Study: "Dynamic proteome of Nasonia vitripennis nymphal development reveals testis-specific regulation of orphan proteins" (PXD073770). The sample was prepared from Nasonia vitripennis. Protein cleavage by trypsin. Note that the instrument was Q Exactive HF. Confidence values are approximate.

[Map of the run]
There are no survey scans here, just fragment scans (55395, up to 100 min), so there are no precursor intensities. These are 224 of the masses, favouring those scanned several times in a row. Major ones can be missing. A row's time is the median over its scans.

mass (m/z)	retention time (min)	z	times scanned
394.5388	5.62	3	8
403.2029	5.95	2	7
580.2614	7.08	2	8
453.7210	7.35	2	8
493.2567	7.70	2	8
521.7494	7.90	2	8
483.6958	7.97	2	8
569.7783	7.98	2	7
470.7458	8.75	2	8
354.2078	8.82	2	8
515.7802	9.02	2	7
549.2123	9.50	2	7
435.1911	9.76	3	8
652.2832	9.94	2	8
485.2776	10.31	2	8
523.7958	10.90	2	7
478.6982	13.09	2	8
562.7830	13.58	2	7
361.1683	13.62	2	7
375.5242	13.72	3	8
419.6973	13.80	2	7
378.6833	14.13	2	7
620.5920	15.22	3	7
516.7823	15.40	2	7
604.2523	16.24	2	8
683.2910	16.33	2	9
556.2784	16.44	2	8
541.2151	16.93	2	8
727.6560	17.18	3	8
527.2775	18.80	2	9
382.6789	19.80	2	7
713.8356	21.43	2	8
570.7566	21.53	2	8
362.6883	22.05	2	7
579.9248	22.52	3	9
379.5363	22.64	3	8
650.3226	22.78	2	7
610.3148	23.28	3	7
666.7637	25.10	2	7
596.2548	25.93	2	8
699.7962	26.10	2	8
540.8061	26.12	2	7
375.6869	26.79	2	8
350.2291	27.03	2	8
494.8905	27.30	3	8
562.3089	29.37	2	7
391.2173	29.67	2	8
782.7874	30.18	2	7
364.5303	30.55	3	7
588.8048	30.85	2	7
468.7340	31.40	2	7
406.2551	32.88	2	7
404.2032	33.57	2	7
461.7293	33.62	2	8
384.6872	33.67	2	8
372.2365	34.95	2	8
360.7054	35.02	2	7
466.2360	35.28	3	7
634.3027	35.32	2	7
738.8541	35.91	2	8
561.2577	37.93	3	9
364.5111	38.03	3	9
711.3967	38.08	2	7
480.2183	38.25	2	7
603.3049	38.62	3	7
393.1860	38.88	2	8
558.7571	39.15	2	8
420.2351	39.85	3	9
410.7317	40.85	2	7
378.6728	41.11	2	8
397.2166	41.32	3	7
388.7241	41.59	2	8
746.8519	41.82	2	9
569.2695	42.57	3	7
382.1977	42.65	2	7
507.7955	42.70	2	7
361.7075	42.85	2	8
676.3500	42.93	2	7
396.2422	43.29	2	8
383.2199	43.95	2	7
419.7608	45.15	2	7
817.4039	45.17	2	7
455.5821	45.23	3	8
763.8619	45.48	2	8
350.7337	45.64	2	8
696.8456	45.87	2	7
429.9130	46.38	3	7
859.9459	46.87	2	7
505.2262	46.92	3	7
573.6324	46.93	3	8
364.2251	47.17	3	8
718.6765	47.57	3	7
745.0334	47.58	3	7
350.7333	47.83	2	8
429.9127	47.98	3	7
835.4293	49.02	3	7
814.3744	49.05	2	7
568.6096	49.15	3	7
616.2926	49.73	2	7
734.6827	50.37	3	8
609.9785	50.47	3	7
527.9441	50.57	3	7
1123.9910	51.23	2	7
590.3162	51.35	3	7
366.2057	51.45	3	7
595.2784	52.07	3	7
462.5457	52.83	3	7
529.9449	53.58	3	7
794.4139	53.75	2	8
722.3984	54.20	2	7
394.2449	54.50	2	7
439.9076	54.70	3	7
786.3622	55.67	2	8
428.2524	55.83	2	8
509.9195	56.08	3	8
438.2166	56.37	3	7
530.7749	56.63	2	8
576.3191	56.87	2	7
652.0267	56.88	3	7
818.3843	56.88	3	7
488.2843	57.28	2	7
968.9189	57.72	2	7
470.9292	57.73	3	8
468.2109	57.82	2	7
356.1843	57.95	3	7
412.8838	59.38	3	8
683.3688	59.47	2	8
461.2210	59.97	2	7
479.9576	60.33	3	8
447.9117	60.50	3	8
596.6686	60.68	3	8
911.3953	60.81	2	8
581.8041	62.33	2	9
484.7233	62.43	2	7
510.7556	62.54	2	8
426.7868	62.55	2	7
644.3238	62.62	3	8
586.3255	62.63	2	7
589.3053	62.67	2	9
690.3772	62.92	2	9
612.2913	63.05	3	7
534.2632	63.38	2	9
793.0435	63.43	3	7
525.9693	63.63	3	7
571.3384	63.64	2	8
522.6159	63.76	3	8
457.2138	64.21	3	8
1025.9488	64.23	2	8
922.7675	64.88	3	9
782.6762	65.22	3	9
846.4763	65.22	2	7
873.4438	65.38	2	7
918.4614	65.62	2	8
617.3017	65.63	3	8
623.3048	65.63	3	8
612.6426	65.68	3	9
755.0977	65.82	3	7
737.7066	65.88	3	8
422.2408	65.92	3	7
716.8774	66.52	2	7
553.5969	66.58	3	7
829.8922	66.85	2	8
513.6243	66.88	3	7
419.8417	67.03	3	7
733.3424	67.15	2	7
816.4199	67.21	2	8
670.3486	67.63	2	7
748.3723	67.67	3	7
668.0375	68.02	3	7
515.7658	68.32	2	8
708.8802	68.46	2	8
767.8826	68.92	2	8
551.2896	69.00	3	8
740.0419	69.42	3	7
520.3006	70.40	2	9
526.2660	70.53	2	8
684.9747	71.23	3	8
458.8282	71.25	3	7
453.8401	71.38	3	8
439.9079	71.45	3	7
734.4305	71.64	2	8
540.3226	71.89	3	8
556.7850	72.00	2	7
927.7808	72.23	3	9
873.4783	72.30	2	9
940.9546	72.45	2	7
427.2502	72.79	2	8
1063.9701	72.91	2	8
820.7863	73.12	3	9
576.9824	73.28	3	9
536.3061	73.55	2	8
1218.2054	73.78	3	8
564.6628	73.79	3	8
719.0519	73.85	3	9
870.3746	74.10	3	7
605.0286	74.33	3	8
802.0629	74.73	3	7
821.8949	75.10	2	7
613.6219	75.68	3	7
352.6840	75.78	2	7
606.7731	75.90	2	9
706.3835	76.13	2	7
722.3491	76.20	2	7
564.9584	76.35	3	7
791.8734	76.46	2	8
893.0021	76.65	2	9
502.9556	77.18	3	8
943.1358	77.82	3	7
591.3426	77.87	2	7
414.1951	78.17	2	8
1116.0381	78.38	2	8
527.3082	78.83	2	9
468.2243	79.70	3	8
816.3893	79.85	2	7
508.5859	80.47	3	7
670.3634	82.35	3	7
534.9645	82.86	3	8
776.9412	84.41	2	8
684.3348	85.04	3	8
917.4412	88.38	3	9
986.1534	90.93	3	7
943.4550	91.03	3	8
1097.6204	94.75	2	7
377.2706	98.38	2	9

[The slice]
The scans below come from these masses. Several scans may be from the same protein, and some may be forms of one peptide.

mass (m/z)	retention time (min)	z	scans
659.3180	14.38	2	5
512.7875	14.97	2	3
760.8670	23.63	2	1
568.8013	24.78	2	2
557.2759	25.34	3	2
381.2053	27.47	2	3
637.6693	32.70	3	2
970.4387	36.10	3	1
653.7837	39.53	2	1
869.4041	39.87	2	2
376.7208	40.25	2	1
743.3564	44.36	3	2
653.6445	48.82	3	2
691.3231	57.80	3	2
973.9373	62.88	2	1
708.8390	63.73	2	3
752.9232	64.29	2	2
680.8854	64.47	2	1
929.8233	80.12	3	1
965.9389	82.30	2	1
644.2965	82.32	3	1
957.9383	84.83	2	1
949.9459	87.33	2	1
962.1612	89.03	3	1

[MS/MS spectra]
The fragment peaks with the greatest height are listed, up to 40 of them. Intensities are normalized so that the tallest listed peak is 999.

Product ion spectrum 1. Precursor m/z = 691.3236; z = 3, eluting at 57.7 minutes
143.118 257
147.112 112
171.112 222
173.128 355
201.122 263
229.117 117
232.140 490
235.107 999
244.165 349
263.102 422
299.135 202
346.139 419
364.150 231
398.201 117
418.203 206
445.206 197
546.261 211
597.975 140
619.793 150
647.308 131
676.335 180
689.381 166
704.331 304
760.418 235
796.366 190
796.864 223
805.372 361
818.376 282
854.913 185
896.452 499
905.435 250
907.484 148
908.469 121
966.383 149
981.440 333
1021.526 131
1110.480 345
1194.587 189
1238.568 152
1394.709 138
Top hit: DFTVEELKEYNGTQADGR [very high]
Explained peaks:
* 232.14 = y2
* 418.20 = y4
* 546.26 = y5
* 647.31 = y6
* 704.33 = y7
* 818.38 = y8
* 981.44 = y9
* 1110.48 = y10
* 1238.57 = y11
* 619.79 = y11 2+
* 676.34 = y12 2+
* 805.37 = y14 2+
* 854.91 = y15 2+
* 905.44 = y16 2+
* 263.10 = b2
* 364.15 = b3
* 796.37 = y14-H2O 2+
* 796.86 = y14-NH3 2+
* 346.14 = b3-H2O
* 445.21 = b4-H2O
* 235.11 = a2
* 173.13 = internal TV-CO
* 201.12 = internal TV
* 229.12 = internal VE

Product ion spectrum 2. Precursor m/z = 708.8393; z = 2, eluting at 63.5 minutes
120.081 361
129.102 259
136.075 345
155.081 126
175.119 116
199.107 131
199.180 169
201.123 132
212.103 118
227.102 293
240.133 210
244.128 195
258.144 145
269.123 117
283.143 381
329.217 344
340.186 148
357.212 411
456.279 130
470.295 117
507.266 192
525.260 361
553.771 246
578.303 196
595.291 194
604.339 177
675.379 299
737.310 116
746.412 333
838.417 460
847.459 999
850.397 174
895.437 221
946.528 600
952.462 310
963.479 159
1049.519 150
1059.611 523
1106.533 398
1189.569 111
Top hit: FYGPGGPYAAFGGR [very high]
Explained peaks:
* 175.12 = y1
* 507.27 = y5
* 578.30 = y6
* 838.42 = y8
* 895.44 = y9
* 952.46 = y10
* 1049.52 = y11
* 525.26 = y11 2+
* 1106.53 = y12
* 553.77 = y12 2+
* 283.14 = a2
* 212.10 = internal GPG
* 269.12 = internal GPGG
* 120.08 = imm(F)
* 136.08 = imm(Y)
Probably co-isolated: LSGVLVTAAASTVAR, 2+, precursor 708.42. Ions: b2 201.12, b3 258.14, b4 357.21, b5 470.30, y6 604.34, y7 675.38, y8 746.41, y9 847.46, y10 946.53, y11 1059.61

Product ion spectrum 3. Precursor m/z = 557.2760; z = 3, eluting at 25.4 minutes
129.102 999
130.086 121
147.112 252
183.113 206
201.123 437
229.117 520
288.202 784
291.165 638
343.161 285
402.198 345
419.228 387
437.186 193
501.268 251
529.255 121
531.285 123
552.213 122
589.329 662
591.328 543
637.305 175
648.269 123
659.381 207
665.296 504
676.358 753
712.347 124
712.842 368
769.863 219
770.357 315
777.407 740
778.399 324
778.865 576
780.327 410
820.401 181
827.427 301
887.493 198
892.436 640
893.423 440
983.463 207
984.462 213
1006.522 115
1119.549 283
Top hit: IDQGHNIDTSGIQGSK [very high]
Explained peaks:
* 147.11 = y1
* 291.17 = y3
* 419.23 = y4
* 589.33 = y6
* 676.36 = y7
* 777.41 = y8
* 892.44 = y9
* 1119.55 = y11
* 778.87 = y15 2+
* 229.12 = b2
* 665.30 = b6
* 129.10 = y1-H2O
* 130.09 = y1-NH3
* 402.20 = y4-NH3
* 712.35 = y14-H2O 2+
* 712.84 = y14-NH3 2+
* 769.86 = y15-H2O 2+
* 770.36 = y15-NH3 2+
* 648.27 = b6-NH3
* 201.12 = a2
* 637.31 = a6
* 343.16 = internal NID
* 437.19 = internal QGHN

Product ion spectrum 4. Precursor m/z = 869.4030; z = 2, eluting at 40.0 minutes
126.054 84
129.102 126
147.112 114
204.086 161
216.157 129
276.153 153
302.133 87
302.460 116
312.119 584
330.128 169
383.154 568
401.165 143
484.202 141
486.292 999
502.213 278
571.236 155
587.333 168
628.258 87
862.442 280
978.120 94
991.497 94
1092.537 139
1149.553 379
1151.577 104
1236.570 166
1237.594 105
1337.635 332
Top hit: (+42.01)-ADTATSGTESTSTPIEK [very high]
Explained peaks:
* 147.11 = y1
* 276.15 = y2
* 486.29 = y4
* 587.33 = y5
* 862.44 = y8
* 991.50 = y9
* 1092.54 = y10
* 1149.55 = y11
* 1337.64 = y13
* 330.13 = b3
* 401.17 = b4
* 502.21 = b5
* 129.10 = y1-H2O
* 312.12 = b3-H2O
* 383.15 = b4-H2O
* 484.20 = b5-H2O
* 571.24 = b6-H2O
* 628.26 = b7-H2O
* 302.13 = a3

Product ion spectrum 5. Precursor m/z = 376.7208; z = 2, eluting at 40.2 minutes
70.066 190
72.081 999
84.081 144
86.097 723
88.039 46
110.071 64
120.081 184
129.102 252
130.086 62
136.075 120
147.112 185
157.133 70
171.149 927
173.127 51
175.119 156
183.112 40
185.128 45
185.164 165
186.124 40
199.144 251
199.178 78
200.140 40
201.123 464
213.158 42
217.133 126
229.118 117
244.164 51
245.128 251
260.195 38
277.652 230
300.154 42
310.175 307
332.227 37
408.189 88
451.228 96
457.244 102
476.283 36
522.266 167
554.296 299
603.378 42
Top hit: unknown

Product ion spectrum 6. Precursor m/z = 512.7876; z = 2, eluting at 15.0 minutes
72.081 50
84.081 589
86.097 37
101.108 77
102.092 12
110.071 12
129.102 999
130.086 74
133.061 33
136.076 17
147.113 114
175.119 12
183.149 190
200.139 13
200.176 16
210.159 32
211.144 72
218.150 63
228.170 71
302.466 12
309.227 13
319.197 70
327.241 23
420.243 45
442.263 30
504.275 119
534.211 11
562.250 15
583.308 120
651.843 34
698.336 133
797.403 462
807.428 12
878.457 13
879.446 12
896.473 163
Top hit: KVVDYTTAK [very high]
Explained peaks:
* 147.11 = y1
* 218.15 = y2
* 319.20 = y3
* 420.24 = y4
* 583.31 = y5
* 698.34 = y6
* 797.40 = y7
* 896.47 = y8
* 228.17 = b2
* 327.24 = b3
* 442.26 = b4
* 807.43 = b7
* 878.46 = b8
* 129.10 = y1-H2O
* 130.09 = y1-NH3
* 200.14 = y2-H2O
* 879.45 = y8-NH3
* 210.16 = b2-H2O
* 211.14 = b2-NH3
* 309.23 = b3-H2O
* 101.11 = a1
* 200.18 = a2
* 504.28 = p-NH3 2+
* 72.08 = imm(V)
* 84.08 = imm(K-NH3)
* 136.08 = imm(Y)

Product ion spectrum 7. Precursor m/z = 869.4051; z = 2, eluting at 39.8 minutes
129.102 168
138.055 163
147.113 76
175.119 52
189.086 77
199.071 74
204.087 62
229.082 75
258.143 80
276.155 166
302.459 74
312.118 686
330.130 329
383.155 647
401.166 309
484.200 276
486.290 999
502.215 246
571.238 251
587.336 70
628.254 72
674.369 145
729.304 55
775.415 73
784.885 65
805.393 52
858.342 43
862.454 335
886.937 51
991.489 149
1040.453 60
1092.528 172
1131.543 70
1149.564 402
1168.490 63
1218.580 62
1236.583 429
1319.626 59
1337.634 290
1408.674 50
Same precursor as scan 4 and at about the same time. Shared peaks include that scan's y2, y4, y5, y8, y9, y10, y11 and y13.
Top hit: (+42.01)-ADTATSGTESTSTPIEK [very high]
Explained peaks:
* 147.11 = y1
* 276.16 = y2
* 486.29 = y4
* 587.34 = y5
* 674.37 = y6
* 775.42 = y7
* 862.45 = y8
* 991.49 = y9
* 1092.53 = y10
* 1149.56 = y11
* 1236.58 = y12
* 1337.63 = y13
* 1408.67 = y14
* 229.08 = b2
* 330.13 = b3
* 401.17 = b4
* 502.22 = b5
* 129.10 = y1-H2O
* 258.14 = y2-H2O
* 1131.54 = y11-H2O
* 1218.58 = y12-H2O
* 1319.63 = y13-H2O
* 312.12 = b3-H2O
* 383.16 = b4-H2O
* 484.20 = b5-H2O
* 571.24 = b6-H2O
* 628.25 = b7-H2O
* 729.30 = b8-H2O
* 858.34 = b9-H2O
* 189.09 = internal TS

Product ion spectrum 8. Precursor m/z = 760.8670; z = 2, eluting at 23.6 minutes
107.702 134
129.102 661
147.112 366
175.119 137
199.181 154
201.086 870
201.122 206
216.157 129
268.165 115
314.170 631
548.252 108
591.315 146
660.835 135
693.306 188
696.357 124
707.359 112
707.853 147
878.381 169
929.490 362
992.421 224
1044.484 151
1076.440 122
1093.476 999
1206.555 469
Top hit: unidentified

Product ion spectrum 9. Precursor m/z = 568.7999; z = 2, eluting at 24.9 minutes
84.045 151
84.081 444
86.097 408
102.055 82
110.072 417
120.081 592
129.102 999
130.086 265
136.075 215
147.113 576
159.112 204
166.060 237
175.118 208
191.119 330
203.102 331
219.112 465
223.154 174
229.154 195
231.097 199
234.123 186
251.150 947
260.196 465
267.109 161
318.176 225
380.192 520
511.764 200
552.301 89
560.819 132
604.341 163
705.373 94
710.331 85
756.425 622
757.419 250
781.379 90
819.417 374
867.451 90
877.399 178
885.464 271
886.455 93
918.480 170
Top hit: unidentified

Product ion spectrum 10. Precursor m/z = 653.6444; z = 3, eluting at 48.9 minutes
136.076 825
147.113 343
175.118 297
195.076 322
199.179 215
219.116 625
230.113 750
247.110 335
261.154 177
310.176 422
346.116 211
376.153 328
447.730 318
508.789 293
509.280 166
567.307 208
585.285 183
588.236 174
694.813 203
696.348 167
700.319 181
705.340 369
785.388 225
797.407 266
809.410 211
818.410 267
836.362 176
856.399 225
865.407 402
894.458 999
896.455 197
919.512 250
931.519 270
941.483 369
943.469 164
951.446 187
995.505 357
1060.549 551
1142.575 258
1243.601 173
Top hit: TQFDSHTFTPTETGVYK [very high]
Explained peaks:
* 147.11 = y1
* 310.18 = y2
* 567.31 = y5
* 696.35 = y6
* 797.41 = y7
* 894.46 = y8
* 447.73 = y8 2+
* 995.51 = y9
* 1142.58 = y10
* 1243.60 = y11
* 865.41 = y15 2+
* 230.11 = b2
* 856.40 = y15-H2O 2+
* 585.29 = internal PTETGV
* 136.08 = imm(Y)

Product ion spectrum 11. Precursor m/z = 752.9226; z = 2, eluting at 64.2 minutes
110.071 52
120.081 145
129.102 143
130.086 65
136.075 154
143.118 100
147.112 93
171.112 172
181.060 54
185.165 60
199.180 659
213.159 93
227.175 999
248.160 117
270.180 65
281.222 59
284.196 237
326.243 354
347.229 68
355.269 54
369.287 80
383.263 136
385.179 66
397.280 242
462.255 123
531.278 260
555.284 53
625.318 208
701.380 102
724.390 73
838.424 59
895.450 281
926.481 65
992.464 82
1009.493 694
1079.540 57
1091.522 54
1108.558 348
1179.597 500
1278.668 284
Top hit: ILVAVNGNVYDVTK [very high]
Explained peaks:
* 147.11 = y1
* 248.16 = y2
* 347.23 = y3
* 462.26 = y4
* 625.32 = y5
* 724.39 = y6
* 838.42 = y7
* 895.45 = y8
* 1009.49 = y9
* 1108.56 = y10
* 1179.60 = y11
* 1278.67 = y12
* 227.18 = b2
* 326.24 = b3
* 397.28 = b4
* 129.10 = y1-H2O
* 130.09 = y1-NH3
* 992.46 = y9-NH3
* 199.18 = a2
* 369.29 = a4
* 143.12 = internal VA-CO
* 171.11 = internal VA
* 185.17 = internal LV-CO
* 213.16 = internal LV
* 270.18 = internal VAV
* 284.20 = internal LVA
* 383.26 = internal LVAV
* 385.18 = internal VNGN
* 136.08 = imm(Y)

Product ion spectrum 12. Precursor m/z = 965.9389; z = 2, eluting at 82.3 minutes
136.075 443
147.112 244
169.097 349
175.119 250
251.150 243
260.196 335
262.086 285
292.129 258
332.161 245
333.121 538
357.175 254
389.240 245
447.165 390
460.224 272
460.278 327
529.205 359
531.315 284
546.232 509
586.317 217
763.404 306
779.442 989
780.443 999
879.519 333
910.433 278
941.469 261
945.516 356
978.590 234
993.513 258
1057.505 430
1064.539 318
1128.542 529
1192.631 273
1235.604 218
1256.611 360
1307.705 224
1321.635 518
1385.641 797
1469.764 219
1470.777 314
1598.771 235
Top hit: NAM(+15.99)NVEQAFM(+15.99)TMAAEIK [high]
Explained peaks:
* 147.11 = y1
* 260.20 = y2
* 389.24 = y3
* 460.28 = y4
* 531.32 = y5
* 763.40 = y7
* 910.43 = y8
* 1057.51 = y9
* 1128.54 = y10
* 1256.61 = y11
* 1385.64 = y12
* 1598.77 = y14
* 333.12 = b3
* 447.17 = b4
* 546.23 = b5
* 993.51 = y9-CH4SO
* 1064.54 = y10-CH4SO
* 529.21 = b5-NH3
* 262.09 = internal M(+15.99)N
* 357.18 = internal VEQ

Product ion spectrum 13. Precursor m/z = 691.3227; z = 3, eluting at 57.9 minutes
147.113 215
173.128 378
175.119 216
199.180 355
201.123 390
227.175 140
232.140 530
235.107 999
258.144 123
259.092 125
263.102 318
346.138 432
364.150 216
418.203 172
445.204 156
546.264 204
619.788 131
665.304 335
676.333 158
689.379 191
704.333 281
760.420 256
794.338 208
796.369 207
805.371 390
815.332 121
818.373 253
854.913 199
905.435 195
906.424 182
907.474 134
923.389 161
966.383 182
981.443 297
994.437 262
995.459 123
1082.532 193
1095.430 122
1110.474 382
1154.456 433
Same precursor as scan 1 and at about the same time. Shared peaks include scan 1's y8, y9, y10, y11 2+, y12 2+, y14 2+, y15 2+ and y16 2+.
Top hit: DFTVEELKEYNGTQADGR [very high]
Explained peaks:
* 175.12 = y1
* 232.14 = y2
* 418.20 = y4
* 546.26 = y5
* 704.33 = y7
* 818.37 = y8
* 981.44 = y9
* 1110.47 = y10
* 619.79 = y11 2+
* 676.33 = y12 2+
* 805.37 = y14 2+
* 854.91 = y15 2+
* 905.44 = y16 2+
* 263.10 = b2
* 364.15 = b3
* 796.37 = y14-H2O 2+
* 346.14 = b3-H2O
* 445.20 = b4-H2O
* 235.11 = a2
* 173.13 = internal TV-CO
* 201.12 = internal TV
* 258.14 = internal KE
* 259.09 = internal EE

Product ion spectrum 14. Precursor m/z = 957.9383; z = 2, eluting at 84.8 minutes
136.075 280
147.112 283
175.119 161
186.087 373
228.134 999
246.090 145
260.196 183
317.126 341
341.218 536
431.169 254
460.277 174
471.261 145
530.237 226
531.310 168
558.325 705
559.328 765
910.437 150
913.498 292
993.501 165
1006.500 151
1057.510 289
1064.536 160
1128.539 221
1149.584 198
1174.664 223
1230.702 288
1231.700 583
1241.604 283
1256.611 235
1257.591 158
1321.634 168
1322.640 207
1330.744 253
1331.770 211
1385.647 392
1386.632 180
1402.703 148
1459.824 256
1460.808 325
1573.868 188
Against scan 12, this peptide measures about 16.00 Da lighter. Shared peaks include scan 12's y2, y4, y5, y8, y9, y10, y11 and y12. Moved by the same mass: scan 12's b3 to 317.13, b4 to 431.17, b5 to 530.24.
Top hit: NAMNVEQAFM(+15.99)TMAAEIK [low]; else NAMNVEQAFMTM(+15.99)AAEIK [low]
Same sequence; the site is what is uncertain.
Explained peaks (best match):
* 147.11 = y1
* 260.20 = y2
* 460.28 = y4
* 531.31 = y5
* 910.44 = y8
* 1057.51 = y9
* 1128.54 = y10
* 1256.61 = y11
* 1385.65 = y12
* 186.09 = b2
* 317.13 = b3
* 431.17 = b4
* 530.24 = b5
* 993.50 = y9-CH4SO
* 1064.54 = y10-CH4SO
* 1321.63 = y12-CH4SO
* 1322.64 = y12-CH4SO iso1

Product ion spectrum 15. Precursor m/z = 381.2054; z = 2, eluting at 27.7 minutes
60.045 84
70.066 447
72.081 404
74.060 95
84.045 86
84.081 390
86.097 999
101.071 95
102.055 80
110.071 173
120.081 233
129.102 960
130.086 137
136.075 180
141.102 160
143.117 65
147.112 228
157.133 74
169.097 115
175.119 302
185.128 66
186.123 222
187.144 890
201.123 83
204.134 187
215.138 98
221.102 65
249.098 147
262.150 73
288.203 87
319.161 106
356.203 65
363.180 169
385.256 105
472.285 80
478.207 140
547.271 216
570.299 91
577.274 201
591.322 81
Top hit: TIDLDGK [very high]
Explained peaks:
* 147.11 = y1
* 204.13 = y2
* 319.16 = y3
* 547.27 = y5
* 215.14 = b2
* 129.10 = y1-H2O
* 130.09 = y1-NH3
* 186.12 = y2-H2O
* 74.06 = a1
* 187.14 = a2
* 84.08 = imm(K-NH3)
* 86.10 = imm(L/I)

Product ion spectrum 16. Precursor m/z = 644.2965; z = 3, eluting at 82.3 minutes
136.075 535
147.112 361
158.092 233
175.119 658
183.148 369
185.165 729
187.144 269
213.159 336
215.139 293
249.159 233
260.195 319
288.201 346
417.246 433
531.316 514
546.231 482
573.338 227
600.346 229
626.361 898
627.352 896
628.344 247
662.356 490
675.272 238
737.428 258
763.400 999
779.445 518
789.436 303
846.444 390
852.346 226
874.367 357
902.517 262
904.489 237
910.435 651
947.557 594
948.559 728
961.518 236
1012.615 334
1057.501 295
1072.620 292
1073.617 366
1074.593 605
The same neutral mass as scan 12, at another charge and at about the same time. The peaks in common include that scan's b5, y1, y2, y5, y7, y8 and y9.
Top hit: NAM(+15.99)NVEQAFM(+15.99)TMAAEIK [very high]
Explained peaks:
* 147.11 = y1
* 260.20 = y2
* 531.32 = y5
* 662.36 = y6
* 763.40 = y7
* 910.44 = y8
* 1057.50 = y9
* 546.23 = b5
* 675.27 = b6
* 874.37 = b8
* 158.09 = a2

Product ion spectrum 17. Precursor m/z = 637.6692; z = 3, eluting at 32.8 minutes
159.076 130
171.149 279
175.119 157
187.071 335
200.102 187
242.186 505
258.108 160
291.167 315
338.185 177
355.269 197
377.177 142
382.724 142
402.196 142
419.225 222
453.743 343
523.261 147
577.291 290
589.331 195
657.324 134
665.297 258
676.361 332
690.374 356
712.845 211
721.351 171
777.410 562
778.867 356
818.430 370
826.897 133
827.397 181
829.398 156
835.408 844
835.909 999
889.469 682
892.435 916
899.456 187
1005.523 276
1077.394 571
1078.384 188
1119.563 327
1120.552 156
Relative to scan 3, this peptide measures about 241.18 Da heavier. Recurring here: that scan's y3, y4, y6, y7, y8, y9, y11 and y15 2+.
Top hit: LKIDQGHNIDTSGIQGSK [very high]
Explained peaks:
* 291.17 = y3
* 419.23 = y4
* 589.33 = y6
* 676.36 = y7
* 777.41 = y8
* 892.44 = y9
* 1005.52 = y10
* 1119.56 = y11
* 657.32 = y13 2+
* 721.35 = y14 2+
* 778.87 = y15 2+
* 835.41 = y16 2+
* 899.46 = y17 2+
* 242.19 = b2
* 355.27 = b3
* 453.74 = b8 2+
* 402.20 = y4-NH3
* 712.85 = y14-NH3 2+
* 826.90 = y16-NH3 2+
* 827.40 = y16-NH3 2+ iso1
* 835.91 = y16 2+ iso1
Probably co-isolated: DAAQAQLTVSDR, 2+, precursor 637.82. Ions: y1 175.12, b2 187.07, b3 258.11, y3 377.18, y5 577.29, y6 690.37, y7 818.43, y8 889.47

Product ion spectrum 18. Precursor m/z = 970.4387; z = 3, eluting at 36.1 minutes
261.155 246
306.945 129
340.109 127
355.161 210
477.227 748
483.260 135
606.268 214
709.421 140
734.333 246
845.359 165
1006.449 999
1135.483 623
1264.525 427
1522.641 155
Top hit: LLKPGEAPTNYSDEEEEGSQQESENK with an M+1 precursor [high]
Explained peaks:
* 261.16 = y2
* 477.23 = y4
* 606.27 = y5
* 734.33 = y6
* 1006.45 = y9
* 1135.48 = y10
* 1264.53 = y11
* 709.42 = b7
* 845.36 = y7-NH3
* 355.16 = internal PGEA

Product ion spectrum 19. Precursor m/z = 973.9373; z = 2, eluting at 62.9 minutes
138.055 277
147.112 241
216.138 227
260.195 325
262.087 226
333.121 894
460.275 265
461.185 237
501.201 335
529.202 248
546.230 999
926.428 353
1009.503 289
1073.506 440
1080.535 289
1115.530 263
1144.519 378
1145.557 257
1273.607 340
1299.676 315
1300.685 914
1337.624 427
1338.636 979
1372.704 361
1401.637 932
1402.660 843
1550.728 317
Relative to scan 16, the neutral mass is about 15.99 Da heavier. Recurring here: scan 16's b5, y1 and y2. Moved by the same mass: that scan's y8 to 926.43, y9 to 1073.51.
Top hit: NAM(+15.99)NVEQAFMTM(+31.99)AAEIK [moderate]; else NAM(+15.99)NVEQAFM(+31.99)TMAAEIK [very low]
Same sequence; the site is what is uncertain.
Explained peaks (best match):
* 147.11 = y1
* 260.20 = y2
* 460.28 = y4
* 926.43 = y8
* 1073.51 = y9
* 1144.52 = y10
* 1401.64 = y12
* 333.12 = b3
* 546.23 = b5
* 529.20 = b5-NH3
* 262.09 = internal M(+15.99)N

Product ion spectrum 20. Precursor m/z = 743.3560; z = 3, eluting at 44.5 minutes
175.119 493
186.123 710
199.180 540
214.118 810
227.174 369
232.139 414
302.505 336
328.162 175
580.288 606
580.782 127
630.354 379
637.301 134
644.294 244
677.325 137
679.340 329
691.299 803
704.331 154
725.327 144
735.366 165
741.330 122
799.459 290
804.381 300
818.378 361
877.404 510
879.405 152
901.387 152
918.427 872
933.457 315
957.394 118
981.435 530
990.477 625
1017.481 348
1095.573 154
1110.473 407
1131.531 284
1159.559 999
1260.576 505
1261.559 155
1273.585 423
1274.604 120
Relative to scan 1, this peptide measures about 156.10 Da heavier. The peaks in common include that scan's y2, y7, y8, y9 and y10.
Top hit: RDFTVEELKEYNGTQADGR [high]
Explained peaks:
* 175.12 = y1
* 232.14 = y2
* 704.33 = y7
* 818.38 = y8
* 981.44 = y9
* 1110.47 = y10
* 877.40 = b7
* 990.48 = b8
Probably co-isolated: LIENVNISDENAR, 2+, precursor 743.88. Ions: b2 227.17, y6 691.30, y7 804.38, y8 918.43, y10 1131.53, y11 1260.58

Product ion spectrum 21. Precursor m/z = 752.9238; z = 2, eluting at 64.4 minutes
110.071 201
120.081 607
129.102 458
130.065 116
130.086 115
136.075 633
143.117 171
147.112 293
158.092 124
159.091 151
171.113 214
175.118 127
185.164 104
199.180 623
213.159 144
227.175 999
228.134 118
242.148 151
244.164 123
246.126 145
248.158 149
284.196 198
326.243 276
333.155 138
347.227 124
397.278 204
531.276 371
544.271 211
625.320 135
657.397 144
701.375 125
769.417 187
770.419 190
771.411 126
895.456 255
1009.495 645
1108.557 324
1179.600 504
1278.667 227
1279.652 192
Same precursor as scan 11 and at about the same time. The peaks in common include that scan's y2, y3, y5, y8, y9, y10, y11 and y12.
Top hit: ILVAVNGNVYDVTK [very high]
Explained peaks:
* 147.11 = y1
* 248.16 = y2
* 347.23 = y3
* 625.32 = y5
* 895.46 = y8
* 1009.50 = y9
* 1108.56 = y10
* 1179.60 = y11
* 1278.67 = y12
* 227.18 = b2
* 326.24 = b3
* 397.28 = b4
* 129.10 = y1-H2O
* 130.09 = y1-NH3
* 199.18 = a2
* 143.12 = internal VA-CO
* 171.11 = internal VA
* 185.16 = internal LV-CO
* 213.16 = internal LV
* 284.20 = internal LVA
* 136.08 = imm(Y)

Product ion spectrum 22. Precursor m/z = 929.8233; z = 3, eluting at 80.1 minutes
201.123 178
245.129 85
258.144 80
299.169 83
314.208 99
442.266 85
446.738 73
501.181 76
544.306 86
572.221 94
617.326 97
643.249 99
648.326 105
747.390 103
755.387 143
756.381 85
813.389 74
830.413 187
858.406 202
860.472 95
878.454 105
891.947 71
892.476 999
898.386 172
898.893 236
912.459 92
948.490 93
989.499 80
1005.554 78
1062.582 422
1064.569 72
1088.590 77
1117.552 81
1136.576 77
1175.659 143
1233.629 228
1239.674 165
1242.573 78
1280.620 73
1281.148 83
Top hit: KVVDYTTAKEYADQLGIPFLETSAK [high]
Explained peaks:
* 892.48 = y8
* 446.74 = y8 2+
* 1005.55 = y9
* 1062.58 = y10
* 1175.66 = y11
* 1280.62 = y23 2+
* 442.27 = b4
* 878.45 = b8
* 891.95 = b16 2+
* 948.49 = b17 2+
* 201.12 = y2-NH3
* 1233.63 = b22-NH3 2+
* 245.13 = internal PF
* 258.14 = internal KE
* 299.17 = internal QLG

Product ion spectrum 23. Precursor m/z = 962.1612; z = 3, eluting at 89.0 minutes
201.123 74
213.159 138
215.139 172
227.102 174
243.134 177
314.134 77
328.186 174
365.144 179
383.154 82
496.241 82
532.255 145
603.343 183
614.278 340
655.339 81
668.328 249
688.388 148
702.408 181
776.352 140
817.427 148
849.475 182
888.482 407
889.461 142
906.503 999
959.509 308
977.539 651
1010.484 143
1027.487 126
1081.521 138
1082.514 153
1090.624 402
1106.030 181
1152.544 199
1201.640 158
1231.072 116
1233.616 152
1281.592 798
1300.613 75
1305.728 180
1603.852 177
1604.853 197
Top hit: (+42.01)-AENKEPPTTAAEPESSLLAGFVSEVIR [high]
Explained peaks:
* 603.34 = y5
* 702.41 = y6
* 849.48 = y7
* 906.50 = y8
* 977.54 = y9
* 1090.62 = y10
* 1603.85 = y15
* 614.28 = b5
* 1010.48 = b9
* 1081.52 = b10
* 1152.54 = b11
* 1281.59 = b12
* 888.48 = y8-H2O
* 889.46 = y8-NH3
* 532.26 = b10-H2O 2+
* 201.12 = internal SL
* 213.16 = internal VI
* 227.10 = internal EP
* 314.13 = internal PES
* 1604.85 = y15 iso1

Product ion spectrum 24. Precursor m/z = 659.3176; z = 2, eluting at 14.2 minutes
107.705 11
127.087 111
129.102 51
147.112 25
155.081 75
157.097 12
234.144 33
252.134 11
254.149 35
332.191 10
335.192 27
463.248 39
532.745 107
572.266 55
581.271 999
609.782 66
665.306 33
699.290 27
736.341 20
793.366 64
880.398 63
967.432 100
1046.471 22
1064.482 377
Top hit: VGPPSSGASDQTSK [very high]
Explained peaks:
* 147.11 = y1
* 234.14 = y2
* 335.19 = y3
* 463.25 = y4
* 665.31 = y6
* 736.34 = y7
* 793.37 = y8
* 880.40 = y9
* 967.43 = y10
* 1064.48 = y11
* 532.75 = y11 2+
* 581.27 = y12 2+
* 609.78 = y13 2+
* 157.10 = b2
* 254.15 = b3
* 1046.47 = y11-H2O
* 572.27 = y12-H2O 2+
* 129.10 = a2
* 127.09 = internal GP-CO
* 155.08 = internal GP
* 252.13 = internal GPP

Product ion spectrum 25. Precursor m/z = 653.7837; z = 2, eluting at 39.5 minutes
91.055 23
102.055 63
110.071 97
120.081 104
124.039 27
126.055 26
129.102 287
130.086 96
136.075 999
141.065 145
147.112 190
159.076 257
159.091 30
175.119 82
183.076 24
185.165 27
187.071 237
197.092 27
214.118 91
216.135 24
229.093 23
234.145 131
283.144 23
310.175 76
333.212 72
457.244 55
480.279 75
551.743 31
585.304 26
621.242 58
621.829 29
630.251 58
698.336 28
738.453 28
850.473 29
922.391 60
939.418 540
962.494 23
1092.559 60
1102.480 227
Top hit: unknown

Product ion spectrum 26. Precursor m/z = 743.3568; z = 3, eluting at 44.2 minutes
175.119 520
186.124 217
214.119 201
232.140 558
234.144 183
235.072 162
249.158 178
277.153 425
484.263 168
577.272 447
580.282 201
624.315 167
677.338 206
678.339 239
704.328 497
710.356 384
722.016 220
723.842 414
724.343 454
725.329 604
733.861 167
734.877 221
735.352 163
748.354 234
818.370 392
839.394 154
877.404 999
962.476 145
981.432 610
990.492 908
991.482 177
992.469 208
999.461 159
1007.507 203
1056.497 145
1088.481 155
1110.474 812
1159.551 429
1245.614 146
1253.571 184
Same precursor as scan 20 and at about the same time. Shared peaks include that scan's b7, b8, y1, y2, y7, y8, y9 and y10.
Top hit: RDFTVEELKEYNGTQADGR [very high]
Explained peaks:
* 175.12 = y1
* 232.14 = y2
* 704.33 = y7
* 818.37 = y8
* 981.43 = y9
* 1110.47 = y10
* 748.35 = b6
* 877.40 = b7
* 990.49 = b8
* 624.32 = b10 2+

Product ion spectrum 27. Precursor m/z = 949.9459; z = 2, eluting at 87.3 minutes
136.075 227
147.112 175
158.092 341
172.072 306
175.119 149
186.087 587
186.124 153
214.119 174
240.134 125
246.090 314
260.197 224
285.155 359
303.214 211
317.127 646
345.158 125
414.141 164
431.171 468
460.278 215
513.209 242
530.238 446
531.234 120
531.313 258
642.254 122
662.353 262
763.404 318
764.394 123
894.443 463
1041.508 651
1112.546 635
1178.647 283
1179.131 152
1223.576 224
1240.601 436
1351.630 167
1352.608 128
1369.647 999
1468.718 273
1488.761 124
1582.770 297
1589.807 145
Relative to scan 12, the neutral mass is about 31.99 Da lighter. Recurring here: scan 12's y1, y2, y4, y5 and y7.
Top hit: NAMNVEQAFMTMAAEIK [very high]
Explained peaks:
* 147.11 = y1
* 260.20 = y2
* 460.28 = y4
* 531.31 = y5
* 662.35 = y6
* 763.40 = y7
* 894.44 = y8
* 1041.51 = y9
* 1112.55 = y10
* 1240.60 = y11
* 1369.65 = y12
* 1468.72 = y13
* 1582.77 = y14
* 186.09 = b2
* 317.13 = b3
* 431.17 = b4
* 530.24 = b5
* 1223.58 = y11-NH3
* 1351.63 = y12-H2O
* 1352.61 = y12-NH3
* 414.14 = b4-NH3
* 513.21 = b5-NH3
* 642.25 = b6-NH3
* 158.09 = a2
* 186.12 = internal NV-CO
* 214.12 = internal NV
* 246.09 = internal MN
* 345.16 = internal MNV

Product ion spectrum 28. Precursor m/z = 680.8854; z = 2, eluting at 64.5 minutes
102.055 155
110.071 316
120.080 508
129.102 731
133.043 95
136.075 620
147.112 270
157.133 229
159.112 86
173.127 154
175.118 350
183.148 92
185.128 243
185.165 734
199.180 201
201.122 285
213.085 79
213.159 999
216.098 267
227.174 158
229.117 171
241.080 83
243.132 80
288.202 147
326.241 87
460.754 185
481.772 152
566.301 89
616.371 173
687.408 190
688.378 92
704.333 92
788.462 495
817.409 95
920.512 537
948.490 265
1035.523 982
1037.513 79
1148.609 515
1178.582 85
Top hit: VLLSC(+57.02)TATNILR [very high]
Explained peaks:
* 175.12 = y1
* 288.20 = y2
* 616.37 = y5
* 687.41 = y6
* 788.46 = y7
* 948.49 = y8
* 1035.52 = y9
* 1148.61 = y10
* 213.16 = b2
* 326.24 = b3
* 185.17 = a2
* 173.13 = internal LS-CO
* 199.18 = internal LL-CO
* 201.12 = internal LS
* 216.10 = internal TN
* 227.17 = internal LL
* 133.04 = imm(C(cam))

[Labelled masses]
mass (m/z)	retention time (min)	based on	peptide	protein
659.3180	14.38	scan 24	VGPPSSGASDQTSK	Ras-related protein Rab-1A (A0A7M7GC71)
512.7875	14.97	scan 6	KVVDYTTAK	Ras-related protein Rab-1A (A0A7M7GC71)
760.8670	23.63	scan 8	unknown	-
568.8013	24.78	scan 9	unknown	-
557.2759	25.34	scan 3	IDQGHNIDTSGIQGSK	Ras-related protein Rab-1A (A0A7M7GC71)
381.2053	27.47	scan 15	TIDLDGK	Ras-related protein Rab-1A (A0A7M7GC71)
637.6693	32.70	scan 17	LKIDQGHNIDTSGIQGSK	Ras-related protein Rab-1A (A0A7M7GC71)
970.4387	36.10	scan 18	LLKPGEAPTNYSDEEEEGSQQESENK with an M+1 precursor	Cytochrome b5 heme-binding domain-containing protein (A0A7M7Q521)
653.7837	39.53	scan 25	unknown	-
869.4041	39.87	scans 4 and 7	(+42.01)-ADTATSGTESTSTPIEK	Krueppel homolog 2 (A0A7M7G176)
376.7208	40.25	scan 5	unknown	-
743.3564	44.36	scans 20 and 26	RDFTVEELKEYNGTQADGR	Cytochrome b5 heme-binding domain-containing protein (A0A7M7Q521)
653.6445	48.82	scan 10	TQFDSHTFTPTETGVYK	GOLD domain-containing protein (A0A7M7J230)
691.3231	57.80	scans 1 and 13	DFTVEELKEYNGTQADGR	Cytochrome b5 heme-binding domain-containing protein (A0A7M7Q521)
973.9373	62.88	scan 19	NAM(+15.99)NVEQAFMTM(+31.99)AAEIK (site uncertain)	Ras-related protein Rab-1A (A0A7M7GC71)
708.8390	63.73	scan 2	FYGPGGPYAAFGGR	Cytochrome b5 heme-binding domain-containing protein (A0A7M7Q521)
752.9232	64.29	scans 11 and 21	ILVAVNGNVYDVTK	Cytochrome b5 heme-binding domain-containing protein (A0A7M7Q521)
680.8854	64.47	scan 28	VLLSC(+57.02)TATNILR	Krueppel homolog 2 (A0A7M7G176)
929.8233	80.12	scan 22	KVVDYTTAKEYADQLGIPFLETSAK	Ras-related protein Rab-1A (A0A7M7GC71)
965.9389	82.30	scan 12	NAM(+15.99)NVEQAFM(+15.99)TMAAEIK	Ras-related protein Rab-1A (A0A7M7GC71)
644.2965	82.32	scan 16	NAM(+15.99)NVEQAFM(+15.99)TMAAEIK	Ras-related protein Rab-1A (A0A7M7GC71)
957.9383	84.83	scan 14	NAMNVEQAFM(+15.99)TMAAEIK (site uncertain)	Ras-related protein Rab-1A (A0A7M7GC71)
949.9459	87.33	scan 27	NAMNVEQAFMTMAAEIK	Ras-related protein Rab-1A (A0A7M7GC71)
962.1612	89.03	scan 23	(+42.01)-AENKEPPTTAAEPESSLLAGFVSEVIR	Cytochrome b5 heme-binding domain-containing protein (A0A7M7Q521)

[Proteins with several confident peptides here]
- Scans 1, 2, 11, 13, 18, 20, 21, 23 and 26: 6 peptides of Cytochrome b5 heme-binding domain-containing protein (A0A7M7Q521). These scans cover residues 2-28, 68-100, 104-117 and 166-191 of its 195 residues.
- Scans 3, 6, 12, 14, 15, 16, 17, 19, 22, 24 and 27: 7 peptides of Ras-related protein Rab-1A (100114465, A0A7M7GC71). These scans cover residues 52-58, 132-173 and 176-207 of its 211 residues.
- Scans 4, 7 and 28: 2 peptides of Krueppel homolog 2 (100114265, A0A7M7G176). These scans cover residues 2-18 and 65-76 of its 254 residues.